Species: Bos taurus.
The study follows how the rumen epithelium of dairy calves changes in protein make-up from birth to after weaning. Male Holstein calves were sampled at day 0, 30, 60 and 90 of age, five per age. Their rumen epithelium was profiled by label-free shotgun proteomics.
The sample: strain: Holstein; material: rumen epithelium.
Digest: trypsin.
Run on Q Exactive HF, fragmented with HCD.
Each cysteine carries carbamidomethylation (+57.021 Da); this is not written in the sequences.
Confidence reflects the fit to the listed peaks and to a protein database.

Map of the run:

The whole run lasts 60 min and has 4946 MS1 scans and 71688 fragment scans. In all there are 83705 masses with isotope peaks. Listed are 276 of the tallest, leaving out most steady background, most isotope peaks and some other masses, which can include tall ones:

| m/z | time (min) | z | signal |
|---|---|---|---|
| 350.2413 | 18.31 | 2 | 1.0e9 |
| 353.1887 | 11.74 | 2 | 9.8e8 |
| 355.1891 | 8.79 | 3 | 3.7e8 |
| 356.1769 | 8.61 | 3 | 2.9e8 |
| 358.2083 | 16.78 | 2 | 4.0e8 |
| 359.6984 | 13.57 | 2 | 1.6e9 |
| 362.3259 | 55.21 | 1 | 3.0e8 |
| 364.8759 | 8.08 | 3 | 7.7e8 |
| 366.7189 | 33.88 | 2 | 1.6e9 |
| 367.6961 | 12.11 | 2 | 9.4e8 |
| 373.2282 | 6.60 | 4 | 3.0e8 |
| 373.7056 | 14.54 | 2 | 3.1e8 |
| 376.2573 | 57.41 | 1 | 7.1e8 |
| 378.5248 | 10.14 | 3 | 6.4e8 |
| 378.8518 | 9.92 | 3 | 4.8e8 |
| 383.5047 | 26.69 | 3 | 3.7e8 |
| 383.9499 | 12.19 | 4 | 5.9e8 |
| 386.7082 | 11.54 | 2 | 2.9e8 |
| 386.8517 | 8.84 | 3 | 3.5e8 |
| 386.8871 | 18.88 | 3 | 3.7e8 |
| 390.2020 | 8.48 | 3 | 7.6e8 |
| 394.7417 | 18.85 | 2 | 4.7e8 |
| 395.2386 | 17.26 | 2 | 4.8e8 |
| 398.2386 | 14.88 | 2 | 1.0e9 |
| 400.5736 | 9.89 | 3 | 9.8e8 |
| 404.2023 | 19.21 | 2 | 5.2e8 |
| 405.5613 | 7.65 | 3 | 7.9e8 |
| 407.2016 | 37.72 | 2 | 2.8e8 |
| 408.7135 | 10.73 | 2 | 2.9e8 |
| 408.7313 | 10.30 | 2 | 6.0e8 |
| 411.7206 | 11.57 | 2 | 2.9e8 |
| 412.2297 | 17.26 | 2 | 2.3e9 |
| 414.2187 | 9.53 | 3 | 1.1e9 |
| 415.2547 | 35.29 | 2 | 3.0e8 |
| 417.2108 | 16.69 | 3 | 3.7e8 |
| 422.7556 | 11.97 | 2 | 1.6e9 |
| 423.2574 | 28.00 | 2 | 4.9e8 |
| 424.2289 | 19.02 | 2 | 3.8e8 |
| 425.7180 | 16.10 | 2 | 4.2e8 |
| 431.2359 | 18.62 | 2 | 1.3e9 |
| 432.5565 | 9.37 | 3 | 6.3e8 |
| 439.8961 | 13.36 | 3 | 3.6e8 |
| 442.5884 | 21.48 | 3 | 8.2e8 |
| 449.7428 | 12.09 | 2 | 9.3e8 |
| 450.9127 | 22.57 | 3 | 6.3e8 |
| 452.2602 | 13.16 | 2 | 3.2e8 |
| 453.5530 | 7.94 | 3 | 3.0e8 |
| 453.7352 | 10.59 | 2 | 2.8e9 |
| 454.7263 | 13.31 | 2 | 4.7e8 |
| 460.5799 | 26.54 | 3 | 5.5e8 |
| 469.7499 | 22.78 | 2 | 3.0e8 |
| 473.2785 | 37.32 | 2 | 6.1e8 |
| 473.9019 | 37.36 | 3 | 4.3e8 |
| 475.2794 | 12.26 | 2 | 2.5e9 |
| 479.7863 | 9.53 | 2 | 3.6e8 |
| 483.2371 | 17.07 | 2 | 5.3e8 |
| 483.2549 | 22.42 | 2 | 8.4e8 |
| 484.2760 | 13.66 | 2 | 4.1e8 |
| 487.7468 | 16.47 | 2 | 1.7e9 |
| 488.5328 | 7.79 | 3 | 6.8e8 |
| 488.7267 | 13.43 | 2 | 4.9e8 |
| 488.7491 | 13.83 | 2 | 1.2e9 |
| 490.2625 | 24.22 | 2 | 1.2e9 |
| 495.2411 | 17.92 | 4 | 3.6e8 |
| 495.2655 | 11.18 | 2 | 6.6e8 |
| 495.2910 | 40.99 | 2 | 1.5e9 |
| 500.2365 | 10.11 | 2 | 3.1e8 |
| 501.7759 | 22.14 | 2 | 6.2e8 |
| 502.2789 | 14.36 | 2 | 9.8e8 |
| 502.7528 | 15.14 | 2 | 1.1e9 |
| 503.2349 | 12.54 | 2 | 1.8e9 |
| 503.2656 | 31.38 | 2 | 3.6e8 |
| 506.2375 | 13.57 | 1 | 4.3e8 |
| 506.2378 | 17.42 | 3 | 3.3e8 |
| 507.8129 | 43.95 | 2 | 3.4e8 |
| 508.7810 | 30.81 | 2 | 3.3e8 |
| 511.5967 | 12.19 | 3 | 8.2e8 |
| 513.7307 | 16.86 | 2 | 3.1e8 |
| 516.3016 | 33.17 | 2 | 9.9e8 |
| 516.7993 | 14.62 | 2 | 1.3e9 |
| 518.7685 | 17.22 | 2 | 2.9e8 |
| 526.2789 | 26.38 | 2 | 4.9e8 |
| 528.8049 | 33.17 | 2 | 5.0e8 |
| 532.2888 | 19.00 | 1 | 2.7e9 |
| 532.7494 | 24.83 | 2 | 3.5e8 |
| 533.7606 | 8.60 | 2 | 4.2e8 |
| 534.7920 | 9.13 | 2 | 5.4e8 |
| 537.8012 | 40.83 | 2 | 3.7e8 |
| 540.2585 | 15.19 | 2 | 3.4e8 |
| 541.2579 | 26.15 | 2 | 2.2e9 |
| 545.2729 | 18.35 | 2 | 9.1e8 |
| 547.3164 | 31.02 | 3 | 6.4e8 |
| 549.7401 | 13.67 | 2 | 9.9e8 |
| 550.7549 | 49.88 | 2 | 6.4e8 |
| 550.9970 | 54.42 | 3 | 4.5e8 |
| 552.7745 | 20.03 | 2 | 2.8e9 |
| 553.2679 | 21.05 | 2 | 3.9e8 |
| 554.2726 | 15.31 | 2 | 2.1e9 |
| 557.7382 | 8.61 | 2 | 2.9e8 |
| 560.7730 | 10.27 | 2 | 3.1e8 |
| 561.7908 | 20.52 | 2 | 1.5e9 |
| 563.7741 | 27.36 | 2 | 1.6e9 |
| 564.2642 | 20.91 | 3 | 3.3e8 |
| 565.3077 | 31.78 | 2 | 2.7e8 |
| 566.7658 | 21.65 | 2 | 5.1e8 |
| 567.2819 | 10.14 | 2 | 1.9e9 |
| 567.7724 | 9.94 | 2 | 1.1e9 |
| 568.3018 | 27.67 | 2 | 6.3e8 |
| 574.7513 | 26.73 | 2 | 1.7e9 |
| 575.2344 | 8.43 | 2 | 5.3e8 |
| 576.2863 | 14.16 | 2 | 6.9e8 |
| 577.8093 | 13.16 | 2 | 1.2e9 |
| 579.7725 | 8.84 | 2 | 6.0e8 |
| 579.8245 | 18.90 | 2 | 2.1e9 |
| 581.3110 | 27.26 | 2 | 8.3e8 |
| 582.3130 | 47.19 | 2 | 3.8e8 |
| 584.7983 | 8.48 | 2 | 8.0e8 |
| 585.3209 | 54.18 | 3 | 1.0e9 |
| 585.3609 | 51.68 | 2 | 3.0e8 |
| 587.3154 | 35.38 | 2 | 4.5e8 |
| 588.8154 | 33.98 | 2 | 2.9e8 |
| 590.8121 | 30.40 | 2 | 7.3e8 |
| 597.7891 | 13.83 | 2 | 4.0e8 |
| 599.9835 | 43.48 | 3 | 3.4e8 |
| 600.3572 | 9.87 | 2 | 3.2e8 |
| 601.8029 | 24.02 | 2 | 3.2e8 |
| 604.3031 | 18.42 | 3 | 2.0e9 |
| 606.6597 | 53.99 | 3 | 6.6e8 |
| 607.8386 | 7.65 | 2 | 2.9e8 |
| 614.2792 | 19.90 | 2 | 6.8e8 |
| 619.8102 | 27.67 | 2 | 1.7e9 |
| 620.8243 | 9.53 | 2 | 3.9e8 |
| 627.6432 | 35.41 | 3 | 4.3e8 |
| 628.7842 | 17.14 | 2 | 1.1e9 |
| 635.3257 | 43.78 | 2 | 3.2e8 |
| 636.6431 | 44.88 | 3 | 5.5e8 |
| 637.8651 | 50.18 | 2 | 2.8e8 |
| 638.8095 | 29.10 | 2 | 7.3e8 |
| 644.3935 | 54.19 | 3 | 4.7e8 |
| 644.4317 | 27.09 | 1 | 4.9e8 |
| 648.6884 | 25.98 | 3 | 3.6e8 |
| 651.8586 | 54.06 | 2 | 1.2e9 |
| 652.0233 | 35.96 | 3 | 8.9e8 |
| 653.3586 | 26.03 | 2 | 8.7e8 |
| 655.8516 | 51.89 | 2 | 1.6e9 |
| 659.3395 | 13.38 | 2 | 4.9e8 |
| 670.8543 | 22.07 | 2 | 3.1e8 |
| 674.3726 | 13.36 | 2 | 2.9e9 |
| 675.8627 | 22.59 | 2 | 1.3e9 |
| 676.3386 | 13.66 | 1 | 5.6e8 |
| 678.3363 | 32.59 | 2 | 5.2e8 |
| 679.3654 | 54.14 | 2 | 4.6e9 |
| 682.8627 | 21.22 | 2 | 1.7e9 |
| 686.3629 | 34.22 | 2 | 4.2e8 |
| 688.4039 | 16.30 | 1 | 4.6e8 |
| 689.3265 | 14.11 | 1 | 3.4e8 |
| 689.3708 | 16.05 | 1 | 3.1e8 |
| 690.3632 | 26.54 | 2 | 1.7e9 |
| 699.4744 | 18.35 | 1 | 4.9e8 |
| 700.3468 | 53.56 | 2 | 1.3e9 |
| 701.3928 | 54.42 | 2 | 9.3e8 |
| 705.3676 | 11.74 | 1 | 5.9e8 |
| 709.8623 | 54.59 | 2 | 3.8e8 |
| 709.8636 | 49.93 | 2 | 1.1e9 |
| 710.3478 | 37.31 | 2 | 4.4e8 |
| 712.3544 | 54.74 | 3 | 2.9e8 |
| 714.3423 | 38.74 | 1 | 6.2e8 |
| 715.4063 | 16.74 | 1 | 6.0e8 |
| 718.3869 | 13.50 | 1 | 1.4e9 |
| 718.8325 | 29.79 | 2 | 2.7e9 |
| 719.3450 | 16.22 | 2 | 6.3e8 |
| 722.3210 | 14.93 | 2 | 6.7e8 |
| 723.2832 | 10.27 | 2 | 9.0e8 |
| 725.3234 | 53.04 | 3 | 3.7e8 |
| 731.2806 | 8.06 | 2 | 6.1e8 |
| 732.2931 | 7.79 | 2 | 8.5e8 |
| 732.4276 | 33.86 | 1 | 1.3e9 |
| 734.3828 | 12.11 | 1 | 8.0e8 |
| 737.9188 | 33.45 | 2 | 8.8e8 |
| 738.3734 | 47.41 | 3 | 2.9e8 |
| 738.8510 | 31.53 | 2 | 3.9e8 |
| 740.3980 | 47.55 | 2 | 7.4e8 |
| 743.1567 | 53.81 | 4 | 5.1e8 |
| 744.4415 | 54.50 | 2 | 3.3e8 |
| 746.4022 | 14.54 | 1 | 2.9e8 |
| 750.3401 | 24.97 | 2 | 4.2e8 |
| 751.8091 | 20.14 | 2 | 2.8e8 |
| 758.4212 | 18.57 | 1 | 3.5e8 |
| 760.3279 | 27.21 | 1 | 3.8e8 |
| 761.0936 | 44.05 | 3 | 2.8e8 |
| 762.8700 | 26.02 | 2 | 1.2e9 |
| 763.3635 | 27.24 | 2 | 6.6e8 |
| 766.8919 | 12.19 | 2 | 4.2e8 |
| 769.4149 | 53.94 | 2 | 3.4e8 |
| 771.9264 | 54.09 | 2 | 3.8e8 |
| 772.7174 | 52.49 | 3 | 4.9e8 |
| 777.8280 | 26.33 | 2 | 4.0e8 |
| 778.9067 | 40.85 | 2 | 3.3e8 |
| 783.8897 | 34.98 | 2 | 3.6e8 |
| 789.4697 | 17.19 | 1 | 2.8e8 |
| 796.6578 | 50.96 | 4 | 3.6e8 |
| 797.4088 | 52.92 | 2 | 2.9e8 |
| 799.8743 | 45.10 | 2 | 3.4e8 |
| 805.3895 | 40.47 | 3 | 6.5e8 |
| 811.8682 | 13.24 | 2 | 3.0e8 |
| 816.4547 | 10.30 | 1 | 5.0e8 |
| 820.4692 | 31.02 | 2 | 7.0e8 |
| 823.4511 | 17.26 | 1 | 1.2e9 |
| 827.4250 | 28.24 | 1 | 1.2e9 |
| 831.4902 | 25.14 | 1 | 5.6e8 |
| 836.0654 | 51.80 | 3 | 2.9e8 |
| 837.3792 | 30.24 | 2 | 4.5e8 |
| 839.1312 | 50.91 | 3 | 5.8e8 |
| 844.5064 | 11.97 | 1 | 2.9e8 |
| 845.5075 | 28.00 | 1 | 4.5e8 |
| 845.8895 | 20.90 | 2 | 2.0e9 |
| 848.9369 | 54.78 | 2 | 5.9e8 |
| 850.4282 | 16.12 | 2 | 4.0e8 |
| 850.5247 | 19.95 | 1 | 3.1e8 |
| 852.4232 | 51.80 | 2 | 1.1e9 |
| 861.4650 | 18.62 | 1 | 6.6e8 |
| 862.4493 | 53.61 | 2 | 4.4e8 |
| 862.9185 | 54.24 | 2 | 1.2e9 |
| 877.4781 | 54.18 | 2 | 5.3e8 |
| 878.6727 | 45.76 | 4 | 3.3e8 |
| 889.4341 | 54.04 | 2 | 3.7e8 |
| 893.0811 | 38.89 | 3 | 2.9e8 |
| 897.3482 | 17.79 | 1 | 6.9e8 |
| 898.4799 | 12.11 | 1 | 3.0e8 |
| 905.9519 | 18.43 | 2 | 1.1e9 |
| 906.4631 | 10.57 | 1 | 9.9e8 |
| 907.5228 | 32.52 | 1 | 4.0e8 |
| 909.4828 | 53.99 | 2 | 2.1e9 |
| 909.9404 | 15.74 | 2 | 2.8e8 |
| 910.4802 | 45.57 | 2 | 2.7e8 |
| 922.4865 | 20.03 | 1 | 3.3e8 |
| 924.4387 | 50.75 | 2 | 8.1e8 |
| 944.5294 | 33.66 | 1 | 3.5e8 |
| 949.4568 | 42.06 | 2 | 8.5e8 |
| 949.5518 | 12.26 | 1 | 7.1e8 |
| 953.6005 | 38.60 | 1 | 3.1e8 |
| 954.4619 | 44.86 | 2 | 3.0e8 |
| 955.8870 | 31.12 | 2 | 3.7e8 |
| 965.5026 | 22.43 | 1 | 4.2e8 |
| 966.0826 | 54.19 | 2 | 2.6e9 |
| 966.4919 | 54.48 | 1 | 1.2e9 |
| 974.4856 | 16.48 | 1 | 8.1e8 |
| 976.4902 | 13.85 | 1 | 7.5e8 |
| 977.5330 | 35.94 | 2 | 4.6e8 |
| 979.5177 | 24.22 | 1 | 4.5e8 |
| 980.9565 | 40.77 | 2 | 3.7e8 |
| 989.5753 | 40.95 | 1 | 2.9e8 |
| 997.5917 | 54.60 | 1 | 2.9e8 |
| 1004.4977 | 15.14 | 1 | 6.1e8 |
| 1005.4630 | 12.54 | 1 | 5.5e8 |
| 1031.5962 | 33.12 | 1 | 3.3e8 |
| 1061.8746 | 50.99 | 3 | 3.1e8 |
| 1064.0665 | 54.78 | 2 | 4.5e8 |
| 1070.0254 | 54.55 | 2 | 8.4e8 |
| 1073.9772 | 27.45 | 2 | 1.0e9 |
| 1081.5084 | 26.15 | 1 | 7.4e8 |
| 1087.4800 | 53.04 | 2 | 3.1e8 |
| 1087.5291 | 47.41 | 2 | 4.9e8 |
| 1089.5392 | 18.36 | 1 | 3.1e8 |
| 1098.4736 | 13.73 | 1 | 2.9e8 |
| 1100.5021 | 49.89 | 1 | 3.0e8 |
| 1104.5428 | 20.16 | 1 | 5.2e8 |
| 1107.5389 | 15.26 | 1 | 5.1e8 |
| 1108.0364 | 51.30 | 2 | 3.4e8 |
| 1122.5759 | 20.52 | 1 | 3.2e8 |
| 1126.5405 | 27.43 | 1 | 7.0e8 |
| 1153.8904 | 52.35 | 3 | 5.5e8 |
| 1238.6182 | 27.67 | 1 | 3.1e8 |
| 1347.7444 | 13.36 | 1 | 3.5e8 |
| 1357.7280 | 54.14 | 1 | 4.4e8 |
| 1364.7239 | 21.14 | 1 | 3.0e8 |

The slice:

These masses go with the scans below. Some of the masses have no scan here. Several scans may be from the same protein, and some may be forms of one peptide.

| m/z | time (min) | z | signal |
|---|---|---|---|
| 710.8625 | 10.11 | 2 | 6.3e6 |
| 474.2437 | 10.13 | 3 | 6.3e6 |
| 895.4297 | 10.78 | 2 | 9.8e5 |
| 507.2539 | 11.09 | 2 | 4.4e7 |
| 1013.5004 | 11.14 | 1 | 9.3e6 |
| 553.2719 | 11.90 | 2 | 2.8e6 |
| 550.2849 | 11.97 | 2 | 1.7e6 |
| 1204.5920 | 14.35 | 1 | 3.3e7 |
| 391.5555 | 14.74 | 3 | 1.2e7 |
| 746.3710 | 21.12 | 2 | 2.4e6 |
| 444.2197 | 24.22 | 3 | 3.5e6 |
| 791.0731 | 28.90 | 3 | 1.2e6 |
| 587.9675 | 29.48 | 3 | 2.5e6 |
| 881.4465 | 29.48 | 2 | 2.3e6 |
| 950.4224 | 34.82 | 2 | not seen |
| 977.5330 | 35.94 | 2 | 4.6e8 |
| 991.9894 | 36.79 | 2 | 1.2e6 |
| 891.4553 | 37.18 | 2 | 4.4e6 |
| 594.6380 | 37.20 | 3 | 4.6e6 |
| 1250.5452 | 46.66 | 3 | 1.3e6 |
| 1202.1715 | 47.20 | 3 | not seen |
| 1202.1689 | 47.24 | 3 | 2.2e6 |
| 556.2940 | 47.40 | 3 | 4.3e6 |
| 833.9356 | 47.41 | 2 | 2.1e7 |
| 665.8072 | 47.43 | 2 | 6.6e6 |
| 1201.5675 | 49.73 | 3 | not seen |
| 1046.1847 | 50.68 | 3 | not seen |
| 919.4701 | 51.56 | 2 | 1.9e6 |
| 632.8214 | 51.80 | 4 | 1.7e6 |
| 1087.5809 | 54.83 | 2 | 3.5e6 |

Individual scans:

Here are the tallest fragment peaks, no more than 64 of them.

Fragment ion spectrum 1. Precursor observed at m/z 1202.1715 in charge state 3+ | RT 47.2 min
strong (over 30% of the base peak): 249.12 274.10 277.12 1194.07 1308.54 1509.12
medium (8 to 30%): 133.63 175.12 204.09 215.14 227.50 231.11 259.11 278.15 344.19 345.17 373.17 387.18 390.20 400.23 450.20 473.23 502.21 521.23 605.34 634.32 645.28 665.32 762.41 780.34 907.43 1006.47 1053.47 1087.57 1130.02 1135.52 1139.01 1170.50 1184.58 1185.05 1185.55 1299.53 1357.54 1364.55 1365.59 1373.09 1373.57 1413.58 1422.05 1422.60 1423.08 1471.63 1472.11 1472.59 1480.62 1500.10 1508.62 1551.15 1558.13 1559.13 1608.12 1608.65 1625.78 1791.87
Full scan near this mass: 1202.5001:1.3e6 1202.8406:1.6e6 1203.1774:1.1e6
Peak annotations:
y_2 +MK	278.15
y_4 +GD	450.20
y_5 +A	521.23
y_6 +L	634.32
y_7 +K	762.41
y_9 +ED	1006.47
y_10 +E	1135.52
y_12 +TE	1365.59
y_23^2+	1357.54
y_25^2+ +VE	1471.63
y_28^2+ +TGD	1608.12
b_2 +EF	277.12
b_3 +I	390.20
b_23^2+	1364.55
b_24^2+ +D	1422.05
y_23-H3PO4^2+	1308.54
y_24-H3PO4^2+	1373.09
y_24-NH3^2+	1413.58
y_25-H3PO4^2+	1422.60
y_27-H3PO4^2+	1508.62
y_28-H3PO4^2+	1559.13
b_2-H2O	259.11
b_4-H2O	473.23
b_6-H2O	645.28
a_2	249.12
int(IT)	215.14
int(TGD)	274.10
int(EDK)	373.17
int(ITGD)	387.18
y_27-H3PO4^2+ isotope	1509.12
Possible identities:
1) EFITGDVEPTDAESEWHS[Phospho]ETEEEDKLAGDMK, 0.50
2) EFITGDVEPTDAES[Phospho]EWHSETEEEDKLAGDMK, 0.40
3) something else, 0.10

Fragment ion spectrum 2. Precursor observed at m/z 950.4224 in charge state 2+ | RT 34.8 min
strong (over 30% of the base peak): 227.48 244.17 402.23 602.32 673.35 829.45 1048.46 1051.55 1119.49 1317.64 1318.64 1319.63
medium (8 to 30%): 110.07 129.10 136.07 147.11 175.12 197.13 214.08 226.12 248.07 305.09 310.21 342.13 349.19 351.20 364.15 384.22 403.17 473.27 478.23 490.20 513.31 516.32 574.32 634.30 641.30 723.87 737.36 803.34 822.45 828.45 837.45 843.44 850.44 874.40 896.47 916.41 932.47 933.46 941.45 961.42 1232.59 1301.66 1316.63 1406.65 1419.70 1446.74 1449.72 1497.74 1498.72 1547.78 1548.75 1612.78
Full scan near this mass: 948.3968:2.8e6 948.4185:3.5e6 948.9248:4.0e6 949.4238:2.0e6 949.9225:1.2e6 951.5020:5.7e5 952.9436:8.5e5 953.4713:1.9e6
Peak annotations:
y_1 +K	147.11
y_3 +GF	351.20
y_8	874.40
y_9 +S	961.42
y_10 +S	1048.46
y_11 +A	1119.49
y_12 +L	1232.59
y_13 +S	1319.63
y_14 +S	1406.65
Possible identities:
1) MSSSTSSLASSSSFSDGFK, 0.99

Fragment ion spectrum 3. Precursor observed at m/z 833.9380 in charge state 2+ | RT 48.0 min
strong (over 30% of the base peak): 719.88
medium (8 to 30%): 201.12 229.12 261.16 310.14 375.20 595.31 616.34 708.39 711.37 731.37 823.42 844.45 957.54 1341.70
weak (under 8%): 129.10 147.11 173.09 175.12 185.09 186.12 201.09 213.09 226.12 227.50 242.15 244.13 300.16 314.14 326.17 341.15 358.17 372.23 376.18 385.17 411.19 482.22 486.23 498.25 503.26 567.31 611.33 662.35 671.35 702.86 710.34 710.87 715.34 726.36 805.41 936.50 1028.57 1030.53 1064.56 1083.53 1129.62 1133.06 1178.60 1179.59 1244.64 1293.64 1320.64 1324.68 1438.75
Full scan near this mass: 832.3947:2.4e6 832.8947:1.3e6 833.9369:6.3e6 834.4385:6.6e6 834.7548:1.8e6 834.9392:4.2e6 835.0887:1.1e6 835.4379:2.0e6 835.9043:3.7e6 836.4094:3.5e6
Peak annotations:
y_1 +K	147.11
y_2 +N	261.16
y_3 +N	375.20
y_4 +Q	503.26
y_5 +L	616.34
y_6 +D	731.37
y_7 +L	844.45
y_8 +L	957.54
y_9 +A	1028.57
y_10 +T	1129.62
y_11 +D	1244.64
y_12 +P	1341.70
y_12^2+	671.35
y_13 +P	1438.75
y_13^2+	719.88
b_2 +DL	229.12
b_3 +P	326.17
b_7	710.34
b_8 +L	823.42
b_9 +L	936.50
y_1-H2O	129.10
y_2-NH3	244.13
y_3-NH3	358.17
y_4-NH3	486.23
y_12-NH3	1324.68
y_12-H2O^2+	662.35
y_13-H2O^2+	710.87
y_13-NH3^2+	711.37
b_8-H2O	805.41
a_2	201.12
int(TA)	173.09
int(PD-CO)	185.09
int(PD)	213.09
int(LQ)	242.15
int(PPD)	310.14
int(PDT)	314.14
int(PDTA)	385.17
int(PPDT)	411.19
int(PPDTA)	482.22
int(PDTAL)	498.25
int(PPDTAL)	595.31
Possible identities:
1) DLPPDTALLDLQNNK, 0.99

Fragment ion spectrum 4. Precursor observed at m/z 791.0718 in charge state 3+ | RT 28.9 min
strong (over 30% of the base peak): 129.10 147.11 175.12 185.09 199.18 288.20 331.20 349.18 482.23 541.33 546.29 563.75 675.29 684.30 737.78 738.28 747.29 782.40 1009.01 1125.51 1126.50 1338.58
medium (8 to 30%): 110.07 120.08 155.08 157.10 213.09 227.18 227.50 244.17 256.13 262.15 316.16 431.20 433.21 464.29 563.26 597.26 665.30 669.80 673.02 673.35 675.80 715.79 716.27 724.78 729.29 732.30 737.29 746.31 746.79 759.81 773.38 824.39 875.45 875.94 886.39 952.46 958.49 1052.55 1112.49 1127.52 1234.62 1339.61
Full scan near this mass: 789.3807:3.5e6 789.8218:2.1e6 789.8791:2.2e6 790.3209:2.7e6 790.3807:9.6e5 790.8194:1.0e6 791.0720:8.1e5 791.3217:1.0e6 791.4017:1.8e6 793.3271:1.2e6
Peak annotations:
y_1 +K	147.11
y_3 +PS	331.20
y_5 +PL	541.33
y_19^2+	1009.01
y_1-H2O	129.10
y_3-H2O^2+	157.10
H immonium	110.07
Possible identities:
1) LGPSPAVHLQHSEGDAAYPLPSK, 0.90

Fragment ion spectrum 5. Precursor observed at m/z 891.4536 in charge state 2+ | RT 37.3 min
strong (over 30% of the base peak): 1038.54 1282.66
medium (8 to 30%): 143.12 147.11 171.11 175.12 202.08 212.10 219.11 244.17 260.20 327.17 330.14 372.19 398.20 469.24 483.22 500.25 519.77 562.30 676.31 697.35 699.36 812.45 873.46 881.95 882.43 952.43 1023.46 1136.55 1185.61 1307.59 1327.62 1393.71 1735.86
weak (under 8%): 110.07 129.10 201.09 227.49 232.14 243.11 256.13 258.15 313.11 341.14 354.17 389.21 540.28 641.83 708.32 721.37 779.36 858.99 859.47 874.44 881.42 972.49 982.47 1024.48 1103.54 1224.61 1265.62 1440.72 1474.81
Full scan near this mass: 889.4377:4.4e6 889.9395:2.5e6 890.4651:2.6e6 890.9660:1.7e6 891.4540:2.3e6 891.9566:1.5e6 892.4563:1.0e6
Peak annotations:
y_1 +K	147.11
y_2 +L	260.20
y_5 +CAA	562.30
y_6 +H	699.36
y_7 +L	812.45
y_9 +PE	1038.54
y_9^2+	519.77
y_10 +F	1185.61
y_11 +P	1282.66
y_11^2+	641.83
b_2 +GI	171.11
b_3 +S	258.15
b_4 +N	372.19
b_5 +Q	500.25
y_1-H2O	129.10
y_11-NH3	1265.62
y_12-NH3	1393.71
y_12-NH3^2+	697.35
b_4-H2O	354.17
b_5-NH3	483.22
a_2	143.12
int(SN)	202.08
int(NQ)	243.11
int(SNQ)	330.14
int(PFPELH)	721.37
H immonium	110.07
Possible identities:
1) GISNQPFPELHCAALK, 0.99
Apparently also in the isolation window: NPEISHMLNNPDIMR, charge 2, m/z 890.92; its peaks: y_1 175.12, b_2 212.10, b_3 341.14, y_8 972.49, y_9 1103.54, y_11 1327.62

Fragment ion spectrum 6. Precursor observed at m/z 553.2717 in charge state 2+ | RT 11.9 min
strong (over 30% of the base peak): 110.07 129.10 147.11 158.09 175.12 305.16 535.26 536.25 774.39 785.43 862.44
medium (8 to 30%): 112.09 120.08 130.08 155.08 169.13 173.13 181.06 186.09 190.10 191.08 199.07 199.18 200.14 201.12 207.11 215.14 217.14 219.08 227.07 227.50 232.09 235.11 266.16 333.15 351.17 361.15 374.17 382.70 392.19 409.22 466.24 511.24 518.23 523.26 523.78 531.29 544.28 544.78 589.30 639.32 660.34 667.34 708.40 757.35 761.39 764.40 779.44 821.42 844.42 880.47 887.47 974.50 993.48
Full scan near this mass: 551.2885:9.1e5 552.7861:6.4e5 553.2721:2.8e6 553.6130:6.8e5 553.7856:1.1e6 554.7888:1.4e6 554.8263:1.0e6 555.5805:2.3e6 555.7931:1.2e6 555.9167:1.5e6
Peak annotations:
y_1 +R	175.12
y_5	589.30
y_7 +GQ	774.39
y_8 +L	887.47
y_9 +S	974.50
b_2 +MS	219.08
y_1-NH3	158.09
y_7-NH3	757.35
a_2	191.08
parent-H2O^2+	544.28
R-NH3 immonium	112.09
parent-H2O^2+ isotope	544.78
Possible identities:
1) MSLGQQQSAR, 0.99
Apparently also in the isolation window: LMTTGNNTVR, charge 2, m/z 553.78; its peaks: y_6 660.34, y_7 761.39, y_8 862.44, y_9 993.48

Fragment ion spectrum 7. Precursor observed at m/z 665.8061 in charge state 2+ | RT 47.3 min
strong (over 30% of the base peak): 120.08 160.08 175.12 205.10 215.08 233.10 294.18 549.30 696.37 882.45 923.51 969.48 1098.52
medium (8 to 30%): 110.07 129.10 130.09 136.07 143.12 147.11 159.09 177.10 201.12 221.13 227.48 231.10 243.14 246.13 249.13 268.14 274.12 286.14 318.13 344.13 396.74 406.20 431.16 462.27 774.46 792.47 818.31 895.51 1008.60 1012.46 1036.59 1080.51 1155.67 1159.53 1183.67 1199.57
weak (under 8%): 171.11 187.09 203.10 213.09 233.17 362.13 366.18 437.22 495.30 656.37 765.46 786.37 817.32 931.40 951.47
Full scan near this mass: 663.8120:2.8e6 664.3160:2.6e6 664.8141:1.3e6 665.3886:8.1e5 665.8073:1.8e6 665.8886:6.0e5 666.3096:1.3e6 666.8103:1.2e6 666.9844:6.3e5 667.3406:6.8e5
Peak annotations:
y_1 +R	175.12
y_4 +SLS	462.27
y_5 +S	549.30
y_6 +F	696.37
y_7 +W	882.45
y_8 +S	969.48
y_9 +E	1098.52
y_10 +T	1199.57
b_2 +MT	233.10
b_3 +E	362.13
y_8-H2O	951.47
y_9-H2O	1080.51
b_2-H2O	215.08
b_3-H2O	344.13
b_4-H2O	431.16
a_2	205.10
int(SL)	201.12
int(TE-CO)	203.10
int(TE-H2O)	213.09
int(TE)	231.10
int(SW)	274.12
int(TES)	318.13
F immonium	120.08
W immonium	159.09
Possible identities:
1) MTESWFSSLSR, 0.99
Apparently also in the isolation window: QRPIPLSMIFK, charge 2, m/z 665.39; its peaks: y_1 147.11, y_2 294.18, b_4 495.30, b_8 923.51, b_9 1036.59, b_10 1183.67

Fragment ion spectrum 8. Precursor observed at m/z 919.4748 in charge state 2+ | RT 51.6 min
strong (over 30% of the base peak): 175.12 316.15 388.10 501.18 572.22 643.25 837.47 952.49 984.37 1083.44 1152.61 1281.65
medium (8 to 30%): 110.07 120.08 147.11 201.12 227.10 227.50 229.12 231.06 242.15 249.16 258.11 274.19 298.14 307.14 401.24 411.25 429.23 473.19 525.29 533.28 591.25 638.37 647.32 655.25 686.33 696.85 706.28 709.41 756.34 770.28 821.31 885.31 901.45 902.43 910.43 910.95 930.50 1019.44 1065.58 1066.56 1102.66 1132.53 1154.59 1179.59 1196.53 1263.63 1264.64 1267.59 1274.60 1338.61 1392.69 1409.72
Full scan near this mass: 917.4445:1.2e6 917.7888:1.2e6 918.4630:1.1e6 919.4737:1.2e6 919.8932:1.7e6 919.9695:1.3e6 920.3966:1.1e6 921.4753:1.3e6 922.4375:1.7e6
Peak annotations:
y_1 +R	175.12
y_2 +V	274.19
y_3 +H	411.25
y_4 +N	525.29
y_5 +L	638.37
y_6 +A	709.41
y_7 +Q	837.47
y_8 +D	952.49
y_9 +L	1065.58
y_10 +S	1152.61
y_11 +E	1281.65
y_12 +Q	1409.72
b_2 +LS	201.12
b_3 +D	316.15
b_4 +L	429.23
b_6 +QE	686.33
y_11-H2O	1263.63
y_11-NH3	1264.64
y_12-NH3	1392.69
y_12-NH3^2+	696.85
b_3-H2O	298.14
b_7-NH3	756.34
a_4	401.24
parent-NH3^2+	910.95
H immonium	110.07
Possible identities:
1) LSDLQESLDQALNHVR, 0.99

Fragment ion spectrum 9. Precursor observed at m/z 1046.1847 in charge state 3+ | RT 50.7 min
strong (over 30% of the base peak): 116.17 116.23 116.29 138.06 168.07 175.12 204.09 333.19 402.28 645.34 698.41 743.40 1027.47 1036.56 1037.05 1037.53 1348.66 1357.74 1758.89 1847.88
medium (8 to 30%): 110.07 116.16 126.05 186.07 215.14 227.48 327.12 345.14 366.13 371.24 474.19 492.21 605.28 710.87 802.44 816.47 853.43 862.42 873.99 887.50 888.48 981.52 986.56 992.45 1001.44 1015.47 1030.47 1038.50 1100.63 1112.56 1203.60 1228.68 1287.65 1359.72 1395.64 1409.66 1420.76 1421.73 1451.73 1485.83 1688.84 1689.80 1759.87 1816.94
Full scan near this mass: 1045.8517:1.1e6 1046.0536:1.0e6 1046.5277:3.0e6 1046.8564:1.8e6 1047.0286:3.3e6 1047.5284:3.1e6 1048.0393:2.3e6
Peak annotations:
y_1 +R	175.12
y_3 +PV	371.24
y_6 +PMV	698.41
y_10	1112.56
y_12 +CH	1409.66
y_9-H2O	1037.53
y_16-NH3	1847.88
y_18-NH3^2+	1038.50
b_11-NH3	1027.47
H immonium	110.07
Possible identities:
1) AFPQAAN[Deamidated]GSAKDLTILQCHGELDPMVPVR, 0.45
2) something else, 0.55

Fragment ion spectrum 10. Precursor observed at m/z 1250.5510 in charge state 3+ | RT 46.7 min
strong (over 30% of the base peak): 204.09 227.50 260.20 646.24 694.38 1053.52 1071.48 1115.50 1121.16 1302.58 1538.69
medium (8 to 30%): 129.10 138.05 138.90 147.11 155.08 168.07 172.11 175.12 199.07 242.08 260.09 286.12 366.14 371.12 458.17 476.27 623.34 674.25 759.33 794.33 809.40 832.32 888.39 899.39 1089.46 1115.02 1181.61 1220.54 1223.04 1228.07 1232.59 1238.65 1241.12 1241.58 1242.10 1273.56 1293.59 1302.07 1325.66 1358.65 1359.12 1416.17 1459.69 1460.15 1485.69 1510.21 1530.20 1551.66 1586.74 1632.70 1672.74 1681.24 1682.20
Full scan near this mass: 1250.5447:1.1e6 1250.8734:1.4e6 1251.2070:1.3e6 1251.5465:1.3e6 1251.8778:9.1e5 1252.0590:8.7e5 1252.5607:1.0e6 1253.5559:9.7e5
Peak annotations:
y_1 +K	147.11
y_2 +L	260.20
y_4 +TD	476.27
y_5 +F	623.34
y_6 +A	694.38
y_7 +D	809.40
y_9 +PF	1053.52
y_10 +K	1181.61
y_11 +G	1238.65
y_12 +S	1325.66
y_13 +C	1485.69
y_14 +T	1586.74
y_19^2+	1071.48
y_20^2+ +S	1115.02
y_22^2+ +SE	1223.04
y_23^2+ +T	1273.56
y_24^2+ +G	1302.07
y_29^2+	1538.69
y_31^2+ +GM	1632.70
y_32^2+ +P	1681.24
b_3 +GDS	260.09
b_7	674.25
b_9 +GT	832.32
y_1-H2O	129.10
y_29-NH3^2+	1530.20
y_32-NH3^2+	1672.74
b_3-H2O	242.08
b_4-H2O	371.12
int(PG)	155.08
int(PGM)	286.12
Possible identities:
1) GDSEPGMGTSDLGTSESPAEEETCSGKPFDAFTDLK, 0.90

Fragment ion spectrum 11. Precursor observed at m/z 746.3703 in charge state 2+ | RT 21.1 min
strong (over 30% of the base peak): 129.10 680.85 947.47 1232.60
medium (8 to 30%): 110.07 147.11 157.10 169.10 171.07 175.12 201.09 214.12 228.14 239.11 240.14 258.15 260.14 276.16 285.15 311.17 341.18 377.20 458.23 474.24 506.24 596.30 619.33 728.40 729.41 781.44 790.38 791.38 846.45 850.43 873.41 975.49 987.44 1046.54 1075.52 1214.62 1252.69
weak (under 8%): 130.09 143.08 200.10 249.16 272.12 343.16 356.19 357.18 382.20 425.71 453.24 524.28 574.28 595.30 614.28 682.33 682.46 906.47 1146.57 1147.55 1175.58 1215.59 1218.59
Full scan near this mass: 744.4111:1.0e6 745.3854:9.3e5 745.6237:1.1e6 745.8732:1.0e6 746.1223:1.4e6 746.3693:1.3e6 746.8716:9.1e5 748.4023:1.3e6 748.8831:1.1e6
Peak annotations:
y_1 +K	147.11
y_2 +E	276.16
y_3 +T	377.20
y_4 +E	506.24
y_5 +L	619.33
y_7 +NI	846.45
y_8 +E	975.49
y_9 +A	1046.54
y_10 +E	1175.58
y_11 +G	1232.60
y_12^2+ +K	680.85
b_2 +MK	260.14
b_8	873.41
y_1-H2O	129.10
y_1-NH3	130.09
y_2-H2O	258.15
int(ENI)	357.18
Possible identities:
1) MKGEAENILETEK, 0.99

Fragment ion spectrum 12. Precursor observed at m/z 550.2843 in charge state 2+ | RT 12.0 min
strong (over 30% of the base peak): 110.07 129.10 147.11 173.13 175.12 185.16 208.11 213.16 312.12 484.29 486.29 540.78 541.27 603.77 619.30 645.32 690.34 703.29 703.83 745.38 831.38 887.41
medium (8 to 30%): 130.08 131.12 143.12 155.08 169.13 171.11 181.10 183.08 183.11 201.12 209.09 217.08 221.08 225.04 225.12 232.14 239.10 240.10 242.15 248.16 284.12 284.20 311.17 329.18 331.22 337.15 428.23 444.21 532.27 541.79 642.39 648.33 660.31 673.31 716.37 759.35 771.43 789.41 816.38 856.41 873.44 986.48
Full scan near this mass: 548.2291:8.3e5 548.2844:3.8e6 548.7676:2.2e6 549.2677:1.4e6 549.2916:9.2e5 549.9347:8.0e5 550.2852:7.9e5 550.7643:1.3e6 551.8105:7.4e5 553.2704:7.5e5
Peak annotations:
y_1 +R	175.12
y_6	703.29
y_7 +L	816.38
y_8 +A	887.41
y_8^2+	444.21
y_9 +V	986.48
b_2 +LV	213.16
b_3 +A	284.20
a_2	185.16
H immonium	110.07
Possible identities:
1) LVALSCHGSR, 0.99

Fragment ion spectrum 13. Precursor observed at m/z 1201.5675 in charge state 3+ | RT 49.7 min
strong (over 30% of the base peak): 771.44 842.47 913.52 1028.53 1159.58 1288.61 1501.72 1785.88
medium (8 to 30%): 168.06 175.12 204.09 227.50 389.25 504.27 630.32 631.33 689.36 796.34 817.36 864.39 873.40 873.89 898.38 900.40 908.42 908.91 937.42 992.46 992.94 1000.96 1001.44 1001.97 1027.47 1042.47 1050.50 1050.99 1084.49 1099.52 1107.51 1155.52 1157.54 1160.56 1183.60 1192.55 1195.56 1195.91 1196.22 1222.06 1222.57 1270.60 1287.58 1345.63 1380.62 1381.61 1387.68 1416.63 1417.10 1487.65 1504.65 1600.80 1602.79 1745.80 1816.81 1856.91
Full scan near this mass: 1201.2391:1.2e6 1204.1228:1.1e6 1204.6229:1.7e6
Peak annotations:
y_1 +R	175.12
y_3 +LT	389.25
y_4 +D	504.27
y_15	1602.79
b_7	898.38
b_9 +KE	1155.52
b_15^2+	908.42
b_17^2+ +GQ	1000.96
b_18^2+ +V	1050.50
b_19^2+ +N	1107.51
b_14-NH3^2+	864.39
b_17-NH3^2+	992.46
parent-H2O^3+	1195.56
parent-NH3^3+	1195.91
b_15^2+ isotope	908.91
Possible identities:
1) KNHEEEMKEFSNQLAGQVNVEM[Oxidation]DAAPGVDLTR, 0.90

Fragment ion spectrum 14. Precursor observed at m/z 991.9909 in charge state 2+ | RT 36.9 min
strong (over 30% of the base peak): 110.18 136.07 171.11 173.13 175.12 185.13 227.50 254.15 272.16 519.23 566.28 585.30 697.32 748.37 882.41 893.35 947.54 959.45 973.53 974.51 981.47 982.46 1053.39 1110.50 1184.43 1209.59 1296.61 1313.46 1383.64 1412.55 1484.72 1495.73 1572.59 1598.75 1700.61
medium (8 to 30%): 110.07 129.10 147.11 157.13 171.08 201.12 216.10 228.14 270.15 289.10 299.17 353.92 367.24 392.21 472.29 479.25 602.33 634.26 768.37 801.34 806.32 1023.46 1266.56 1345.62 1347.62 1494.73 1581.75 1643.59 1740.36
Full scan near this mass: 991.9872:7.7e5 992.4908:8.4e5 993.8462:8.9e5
Peak annotations:
y_1 +K	147.11
y_4 +STG	392.21
y_5 +S	479.25
y_6 +S	566.28
y_7 +M	697.32
y_8 +A	768.37
y_9 +N	882.41
y_10 +V	981.47
y_11 +E	1110.50
y_12 +V	1209.59
y_13 +S	1296.61
y_14 +S	1383.64
y_15 +T	1484.72
y_16 +N	1598.75
b_2 +AL	185.13
b_3 +S	272.16
y_1-H2O	129.10
b_3-H2O	254.15
b_4-H2O	367.24
a_2	157.13
Possible identities:
1) ALSINTSSVEVNAMSSSTGK, 0.99

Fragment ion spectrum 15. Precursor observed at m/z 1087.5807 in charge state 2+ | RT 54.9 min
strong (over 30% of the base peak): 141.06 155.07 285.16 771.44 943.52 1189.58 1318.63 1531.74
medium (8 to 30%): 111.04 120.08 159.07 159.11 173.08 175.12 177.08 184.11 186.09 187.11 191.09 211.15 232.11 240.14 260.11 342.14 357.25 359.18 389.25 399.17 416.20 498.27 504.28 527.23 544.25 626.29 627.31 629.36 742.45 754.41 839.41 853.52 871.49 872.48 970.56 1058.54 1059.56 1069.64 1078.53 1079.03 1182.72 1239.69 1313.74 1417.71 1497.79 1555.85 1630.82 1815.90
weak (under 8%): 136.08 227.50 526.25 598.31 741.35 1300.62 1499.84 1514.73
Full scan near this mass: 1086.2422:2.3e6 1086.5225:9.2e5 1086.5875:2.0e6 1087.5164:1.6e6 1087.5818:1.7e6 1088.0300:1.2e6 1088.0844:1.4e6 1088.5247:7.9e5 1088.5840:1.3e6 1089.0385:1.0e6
Peak annotations:
y_3 +PLK	357.25
y_6 +GTN	629.36
y_7 +L	742.45
y_8 +E	871.49
y_9 +V	970.56
y_10 +V	1069.64
y_11 +I	1182.72
y_12 +M	1313.74
y_14 +NQ	1555.85
b_2 +SV	187.11
a_2	159.11
F immonium	120.08
Possible identities:
1) SVFN[Deamidated]GLNQMIVVELGTNPLK, 0.85
2) something else, 0.15

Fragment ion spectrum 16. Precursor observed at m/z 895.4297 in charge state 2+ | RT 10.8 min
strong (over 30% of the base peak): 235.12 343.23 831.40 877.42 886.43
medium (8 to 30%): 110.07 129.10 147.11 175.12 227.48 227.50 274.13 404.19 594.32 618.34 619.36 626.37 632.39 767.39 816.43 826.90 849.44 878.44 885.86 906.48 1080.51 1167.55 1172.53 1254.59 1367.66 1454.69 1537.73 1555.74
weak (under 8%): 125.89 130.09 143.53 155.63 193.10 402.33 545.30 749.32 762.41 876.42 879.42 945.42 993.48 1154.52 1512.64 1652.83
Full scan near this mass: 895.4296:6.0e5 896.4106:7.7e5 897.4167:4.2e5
Peak annotations:
y_1 +K	147.11
y_6	618.34
y_9 +SGS	849.44
y_11 +GS	993.48
y_12 +S	1080.51
y_13 +S	1167.55
y_14 +S	1254.59
y_15 +L	1367.66
y_16 +S	1454.69
y_17 +T	1555.74
y_18^2+ +P	826.90
b_2 +HP	235.12
y_1-H2O	129.10
y_1-NH3	130.09
y_17-H2O	1537.73
b_13-H2O	1154.52
b_17-H2O	1512.64
parent-H2O^2+	886.43
H immonium	110.07
Possible identities:
1) HPTSLSSSGSSGSPSSSIK, 0.99

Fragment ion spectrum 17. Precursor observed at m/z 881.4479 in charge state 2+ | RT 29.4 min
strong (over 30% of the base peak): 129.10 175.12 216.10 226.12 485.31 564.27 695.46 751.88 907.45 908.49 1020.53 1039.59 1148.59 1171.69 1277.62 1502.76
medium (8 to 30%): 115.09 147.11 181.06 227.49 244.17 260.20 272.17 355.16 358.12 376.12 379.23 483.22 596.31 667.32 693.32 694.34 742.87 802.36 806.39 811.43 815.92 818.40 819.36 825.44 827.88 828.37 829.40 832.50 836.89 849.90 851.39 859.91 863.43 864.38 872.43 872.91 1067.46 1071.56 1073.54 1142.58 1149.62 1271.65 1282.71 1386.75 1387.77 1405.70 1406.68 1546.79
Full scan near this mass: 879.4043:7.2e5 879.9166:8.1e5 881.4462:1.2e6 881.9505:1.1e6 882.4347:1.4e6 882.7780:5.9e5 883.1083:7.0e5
Peak annotations:
y_1 +K	147.11
y_2 +L	260.20
y_4 +PQ	485.31
y_7 +HPL	832.50
y_10 +PEL	1171.69
y_13 +CSQ	1546.79
b_2 +SQ	216.10
b_3 +C	376.12
b_9	1067.46
y_1-H2O	129.10
y_11-NH3	1282.71
b_3-H2O	358.12
int(QPE)	355.16
Possible identities:
1) SQCSQPELHPLPQLK, 0.99

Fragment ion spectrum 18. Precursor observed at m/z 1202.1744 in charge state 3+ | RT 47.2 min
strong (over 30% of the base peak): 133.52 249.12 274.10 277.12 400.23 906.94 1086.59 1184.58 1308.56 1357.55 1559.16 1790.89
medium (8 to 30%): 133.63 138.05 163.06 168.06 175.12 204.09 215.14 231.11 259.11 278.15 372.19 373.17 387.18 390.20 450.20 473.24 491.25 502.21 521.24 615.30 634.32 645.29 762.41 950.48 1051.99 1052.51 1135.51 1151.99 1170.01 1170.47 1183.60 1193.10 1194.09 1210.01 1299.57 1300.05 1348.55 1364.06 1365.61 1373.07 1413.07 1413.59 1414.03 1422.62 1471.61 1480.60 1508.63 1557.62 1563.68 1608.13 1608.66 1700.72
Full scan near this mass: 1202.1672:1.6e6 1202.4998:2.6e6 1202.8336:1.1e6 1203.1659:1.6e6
Peak annotations:
y_2 +MK	278.15
y_4 +GD	450.20
y_5 +A	521.24
y_6 +L	634.32
y_7 +K	762.41
y_10 +EED	1135.51
y_12 +TE	1365.61
y_23^2+	1357.55
y_25^2+ +VE	1471.61
y_27^2+ +GD	1557.62
y_28^2+ +T	1608.13
b_2 +EF	277.12
b_3 +I	390.20
b_4 +T	491.25
y_14-H3PO4	1563.68
y_15-H3PO4	1700.72
y_20-H3PO4^2+	1151.99
y_23-H3PO4^2+	1308.56
y_23-H2O^2+	1348.55
y_24-H2O^2+	1413.07
y_25-H3PO4^2+	1422.62
y_27-H3PO4^2+	1508.63
y_28-H3PO4^2+	1559.16
b_2-H2O	259.11
b_3-H2O	372.19
b_4-H2O	473.24
b_6-H2O	645.29
b_24-H3PO4^2+	1373.07
a_2	249.12
int(IT)	215.14
int(TGD)	274.10
int(EDK)	373.17
int(ITGD)	387.18
int(EEDK)	502.21
Possible identities:
1) EFITGDVEPTDAESEWHS[Phospho]ETEEEDKLAGDMK, 0.90
2) EFITGDVEPTDAES[Phospho]EWHSETEEEDKLAGDMK, 0.05

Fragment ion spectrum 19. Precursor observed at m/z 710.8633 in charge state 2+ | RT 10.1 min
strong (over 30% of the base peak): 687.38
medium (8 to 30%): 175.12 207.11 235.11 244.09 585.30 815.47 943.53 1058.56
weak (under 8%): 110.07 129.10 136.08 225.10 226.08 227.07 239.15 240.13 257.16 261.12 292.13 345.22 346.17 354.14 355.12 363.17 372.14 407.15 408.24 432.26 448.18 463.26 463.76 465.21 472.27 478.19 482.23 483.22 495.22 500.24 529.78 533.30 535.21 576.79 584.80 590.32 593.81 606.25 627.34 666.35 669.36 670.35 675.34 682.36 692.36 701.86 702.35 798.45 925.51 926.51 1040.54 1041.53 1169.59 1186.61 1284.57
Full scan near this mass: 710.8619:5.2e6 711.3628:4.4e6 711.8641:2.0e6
Peak annotations:
y_1 +R	175.12
y_3 +GL	345.22
y_4 +S	432.26
y_5 +T	533.30
y_6 +G	590.32
y_7 +P	687.38
y_8 +K	815.47
y_8^2+	408.24
y_9 +Q	943.53
y_9^2+	472.27
y_10 +D	1058.56
y_10^2+	529.78
y_11 +Q	1186.61
y_11^2+	593.81
y_12^2+ +Y	675.34
b_2 +AY	235.11
b_3 +Q	363.17
b_4 +D	478.19
b_5 +Q	606.25
y_7-H2O	669.36
y_7-NH3	670.35
y_8-NH3	798.45
y_9-H2O	925.51
y_9-NH3	926.51
y_9-H2O^2+	463.26
y_9-NH3^2+	463.76
y_10-H2O	1040.54
y_10-NH3	1041.53
y_11-NH3	1169.59
y_11-H2O^2+	584.80
y_11-NH3^2+	585.30
a_2	207.11
parent-H2O^2+	701.86
parent-NH3^2+	702.35
int(QD)	244.09
int(QK)	257.16
int(YQ)	292.13
int(YQD)	407.15
int(QDQK)	500.24
int(YQDQ)	535.21
Y immonium	136.08
Possible identities:
1) AYQDQKPGTSGLR, 0.99

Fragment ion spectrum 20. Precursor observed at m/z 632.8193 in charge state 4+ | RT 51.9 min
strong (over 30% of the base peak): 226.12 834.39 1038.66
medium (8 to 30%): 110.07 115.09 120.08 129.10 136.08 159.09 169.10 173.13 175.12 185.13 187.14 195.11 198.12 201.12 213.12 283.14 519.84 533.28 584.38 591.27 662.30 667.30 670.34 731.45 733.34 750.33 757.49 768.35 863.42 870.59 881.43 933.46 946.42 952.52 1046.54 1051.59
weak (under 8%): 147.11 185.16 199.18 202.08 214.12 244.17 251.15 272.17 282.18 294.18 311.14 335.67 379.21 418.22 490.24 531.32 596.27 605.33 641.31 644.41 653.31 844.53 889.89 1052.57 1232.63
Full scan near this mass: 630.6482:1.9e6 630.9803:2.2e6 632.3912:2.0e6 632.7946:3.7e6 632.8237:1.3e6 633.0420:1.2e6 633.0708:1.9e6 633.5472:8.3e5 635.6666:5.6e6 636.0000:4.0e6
Peak annotations:
y_1 +K	147.11
y_2 +F	294.18
y_4 +HC	591.27
y_5 +A	662.30
y_6 +A	733.34
y_7 +T	834.39
y_8 +V	933.46
y_9 +L	1046.54
y_10 +W	1232.63
b_2 +IH	251.15
b_3 +Q	379.21
b_5 +CG	596.27
b_6 +A	667.30
b_7 +T	768.35
b_8 +L	881.43
y_1-H2O	129.10
b_7-H2O	750.33
b_8-H2O	863.42
H immonium	110.07
F immonium	120.08
W immonium	159.09
Possible identities:
1) IHQCGATLISNTWLVTAAHCFK, 0.99

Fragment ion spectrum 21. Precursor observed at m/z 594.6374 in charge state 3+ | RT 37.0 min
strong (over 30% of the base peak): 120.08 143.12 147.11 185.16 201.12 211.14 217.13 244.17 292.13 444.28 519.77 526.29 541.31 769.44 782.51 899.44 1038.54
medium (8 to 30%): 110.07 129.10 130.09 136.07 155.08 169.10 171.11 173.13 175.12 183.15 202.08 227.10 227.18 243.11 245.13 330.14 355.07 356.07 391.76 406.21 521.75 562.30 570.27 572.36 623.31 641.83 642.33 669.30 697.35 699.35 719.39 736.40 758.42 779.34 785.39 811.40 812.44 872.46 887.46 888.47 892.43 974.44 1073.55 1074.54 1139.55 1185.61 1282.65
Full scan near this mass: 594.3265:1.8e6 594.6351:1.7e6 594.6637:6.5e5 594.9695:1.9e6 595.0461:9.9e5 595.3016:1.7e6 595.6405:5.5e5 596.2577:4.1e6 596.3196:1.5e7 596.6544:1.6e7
The same neutral mass as scan 5, at another charge and at about the same time. The peaks in common include scan 5's y_5, y_6, y_7, y_9, y_9^2+, y_10, y_11 and y_11^2+.
Peak annotations:
y_1 +K	147.11
y_5	562.30
y_6 +H	699.35
y_7 +L	812.44
y_9 +PE	1038.54
y_9^2+	519.77
y_10 +F	1185.61
y_11 +P	1282.65
y_11^2+	641.83
b_2 +GI	171.11
y_1-H2O	129.10
y_1-NH3	130.09
y_12-NH3^2+	697.35
a_2	143.12
int(SNQ)	330.14
H immonium	110.07
F immonium	120.08
y_11^2+ isotope	642.33
Possible identities:
1) GISNQPFPELHCAALK, 0.99
Apparently also in the isolation window: LSVEADINGLR, charge 2, m/z 593.83; its peaks: y_1 175.12, b_2 201.12, y_7 758.42, y_8 887.46, b_9 899.44, y_10 1073.55

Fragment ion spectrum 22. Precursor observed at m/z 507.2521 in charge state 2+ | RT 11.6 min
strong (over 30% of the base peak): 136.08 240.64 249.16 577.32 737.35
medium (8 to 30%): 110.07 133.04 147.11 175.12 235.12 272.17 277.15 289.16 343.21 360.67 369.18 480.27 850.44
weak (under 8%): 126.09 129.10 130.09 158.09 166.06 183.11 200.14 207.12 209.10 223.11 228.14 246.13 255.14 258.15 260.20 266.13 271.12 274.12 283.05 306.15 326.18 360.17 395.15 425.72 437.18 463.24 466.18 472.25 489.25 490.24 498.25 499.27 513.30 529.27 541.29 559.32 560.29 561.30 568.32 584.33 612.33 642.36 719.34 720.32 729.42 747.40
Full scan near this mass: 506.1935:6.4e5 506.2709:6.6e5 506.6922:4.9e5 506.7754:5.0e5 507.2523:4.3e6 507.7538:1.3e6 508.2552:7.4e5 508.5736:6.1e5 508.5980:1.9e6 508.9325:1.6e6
Peak annotations:
y_1 +R	175.12
y_2 +P	272.17
y_3 +A	343.21
y_4 +H	480.27
y_4^2+	240.64
y_5 +P	577.32
y_5^2+	289.16
y_6 +C	737.35
y_6^2+	369.18
y_7 +I	850.44
y_7^2+	425.72
b_2 +YI	277.15
b_3 +C	437.18
y_1-NH3	158.09
y_2-NH3	255.14
y_3-NH3	326.18
y_4-NH3	463.24
y_5-NH3	560.29
y_6-NH3	720.32
y_6-NH3^2+	360.67
a_2	249.16
parent-H2O^2+	498.25
int(PH-CO)	207.12
int(HA)	209.10
int(PH)	235.12
int(IC-CO)	246.13
int(IC)	274.12
int(PHA)	306.15
int(CPH)	395.15
int(CPHA)	466.18
H immonium	110.07
C(cam) immonium	133.04
Y immonium	136.08
Possible identities:
1) YICPHAPR, 0.99

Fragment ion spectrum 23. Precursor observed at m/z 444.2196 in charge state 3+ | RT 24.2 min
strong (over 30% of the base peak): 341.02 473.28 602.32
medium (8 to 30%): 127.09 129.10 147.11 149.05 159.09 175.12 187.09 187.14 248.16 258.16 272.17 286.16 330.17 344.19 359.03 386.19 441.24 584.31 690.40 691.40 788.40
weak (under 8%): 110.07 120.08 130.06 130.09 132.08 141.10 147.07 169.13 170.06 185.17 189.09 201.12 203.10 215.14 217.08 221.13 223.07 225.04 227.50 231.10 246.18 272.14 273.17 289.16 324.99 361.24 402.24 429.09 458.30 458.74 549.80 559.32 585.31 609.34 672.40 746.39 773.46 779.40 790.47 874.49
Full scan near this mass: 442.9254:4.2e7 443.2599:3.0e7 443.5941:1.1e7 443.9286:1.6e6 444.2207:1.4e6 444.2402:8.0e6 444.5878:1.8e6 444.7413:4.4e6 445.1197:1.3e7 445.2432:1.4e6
Peak annotations: none made
Possible identities: no peptide assigned

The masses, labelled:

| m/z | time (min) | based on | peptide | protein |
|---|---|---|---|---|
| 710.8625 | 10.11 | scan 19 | AYQDQKPGTSGLR | PGM1 |
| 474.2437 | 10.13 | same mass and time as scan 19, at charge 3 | AYQDQKPGTSGLR | PGM1 |
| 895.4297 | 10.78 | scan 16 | HPTSLSSSGSSGSPSSSIK | TANC1 |
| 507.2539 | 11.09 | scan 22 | YICPHAPR | LYPLA2 |
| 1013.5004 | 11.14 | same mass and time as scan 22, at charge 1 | YICPHAPR | LYPLA2 |
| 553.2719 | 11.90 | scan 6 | MSLGQQQSAR | LMCD1 |
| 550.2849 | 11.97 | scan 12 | LVALSCHGSR | TANC1 |
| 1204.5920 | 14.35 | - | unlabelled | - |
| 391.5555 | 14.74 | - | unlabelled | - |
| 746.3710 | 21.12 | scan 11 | MKGEAENILETEK | PLGRKT |
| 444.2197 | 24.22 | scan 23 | unlabelled | - |
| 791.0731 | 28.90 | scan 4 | LGPSPAVHLQHSEGDAAYPLPSK | TANC1 |
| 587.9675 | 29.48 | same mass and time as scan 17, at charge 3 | SQCSQPELHPLPQLK | PPP2R5A |
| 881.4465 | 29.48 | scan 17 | SQCSQPELHPLPQLK | PPP2R5A |
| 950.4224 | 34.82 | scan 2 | MSSSTSSLASSSSFSDGFK | TANC1 |
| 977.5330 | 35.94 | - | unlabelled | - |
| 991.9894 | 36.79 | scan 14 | ALSINTSSVEVNAMSSSTGK | TMPRSS11A |
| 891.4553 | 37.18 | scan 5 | GISNQPFPELHCAALK | PSMD5 |
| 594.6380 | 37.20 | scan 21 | GISNQPFPELHCAALK | PSMD5 |
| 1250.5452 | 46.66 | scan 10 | GDSEPGMGTSDLGTSESPAEEETCSGKPFDAFTDLK | VTN |
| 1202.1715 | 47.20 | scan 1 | EFITGDVEPTDAESEWHS[Phospho]ETEEEDKLAGDMK (site uncertain) | NAP1L4 |
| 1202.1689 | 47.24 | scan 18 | EFITGDVEPTDAESEWHS[Phospho]ETEEEDKLAGDMK (site uncertain) | NAP1L4 |
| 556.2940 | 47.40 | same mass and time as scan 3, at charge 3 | DLPPDTALLDLQNNK | DCN |
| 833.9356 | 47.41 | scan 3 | DLPPDTALLDLQNNK | DCN |
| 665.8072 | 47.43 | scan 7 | MTESWFSSLSR | PSMD5 |
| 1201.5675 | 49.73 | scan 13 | KNHEEEMKEFSNQLAGQVNVEM[Oxidation]DAAPGVDLTR | - |
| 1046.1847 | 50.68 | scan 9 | AFPQAAN[Deamidated]GSAKDLTILQCHGELDPMVPVR (only a guess) | LYPLA2, if the peptide is right |
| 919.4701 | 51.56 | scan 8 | LSDLQESLDQALNHVR | LAMA4 |
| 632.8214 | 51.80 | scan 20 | IHQCGATLISNTWLVTAAHCFK | TMPRSS11A |
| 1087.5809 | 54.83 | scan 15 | SVFN[Deamidated]GLNQMIVVELGTNPLK | DCN |

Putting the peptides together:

- Scans 2, 4, 12 and 16: 4 peptides of Tetratricopeptide repeat, ankyrin repeat and coiled-coil containing 1 (TANC1, G3X6E6). These scans cover residues 428-437, 1597-1619 and 1652-1689 of its 1850 residues.
- Scans 3 and 15: 2 peptides of Decorin (DCN, P21793). These scans cover residues 79-93 and 169-188 of its 360 residues.
- Scans 5, 7 and 21: 2 peptides of 26S proteasome non-ATPase regulatory subunit 5 (PSMD5, Q0P5A6). These scans cover residues 382-392 and 400-415 of its 503 residues.
- Scans 14 and 20: 2 peptides of Transmembrane protease serine (TMPRSS11A, E1BQ07). These scans cover residues 149-168 and 209-230 of its 418 residues.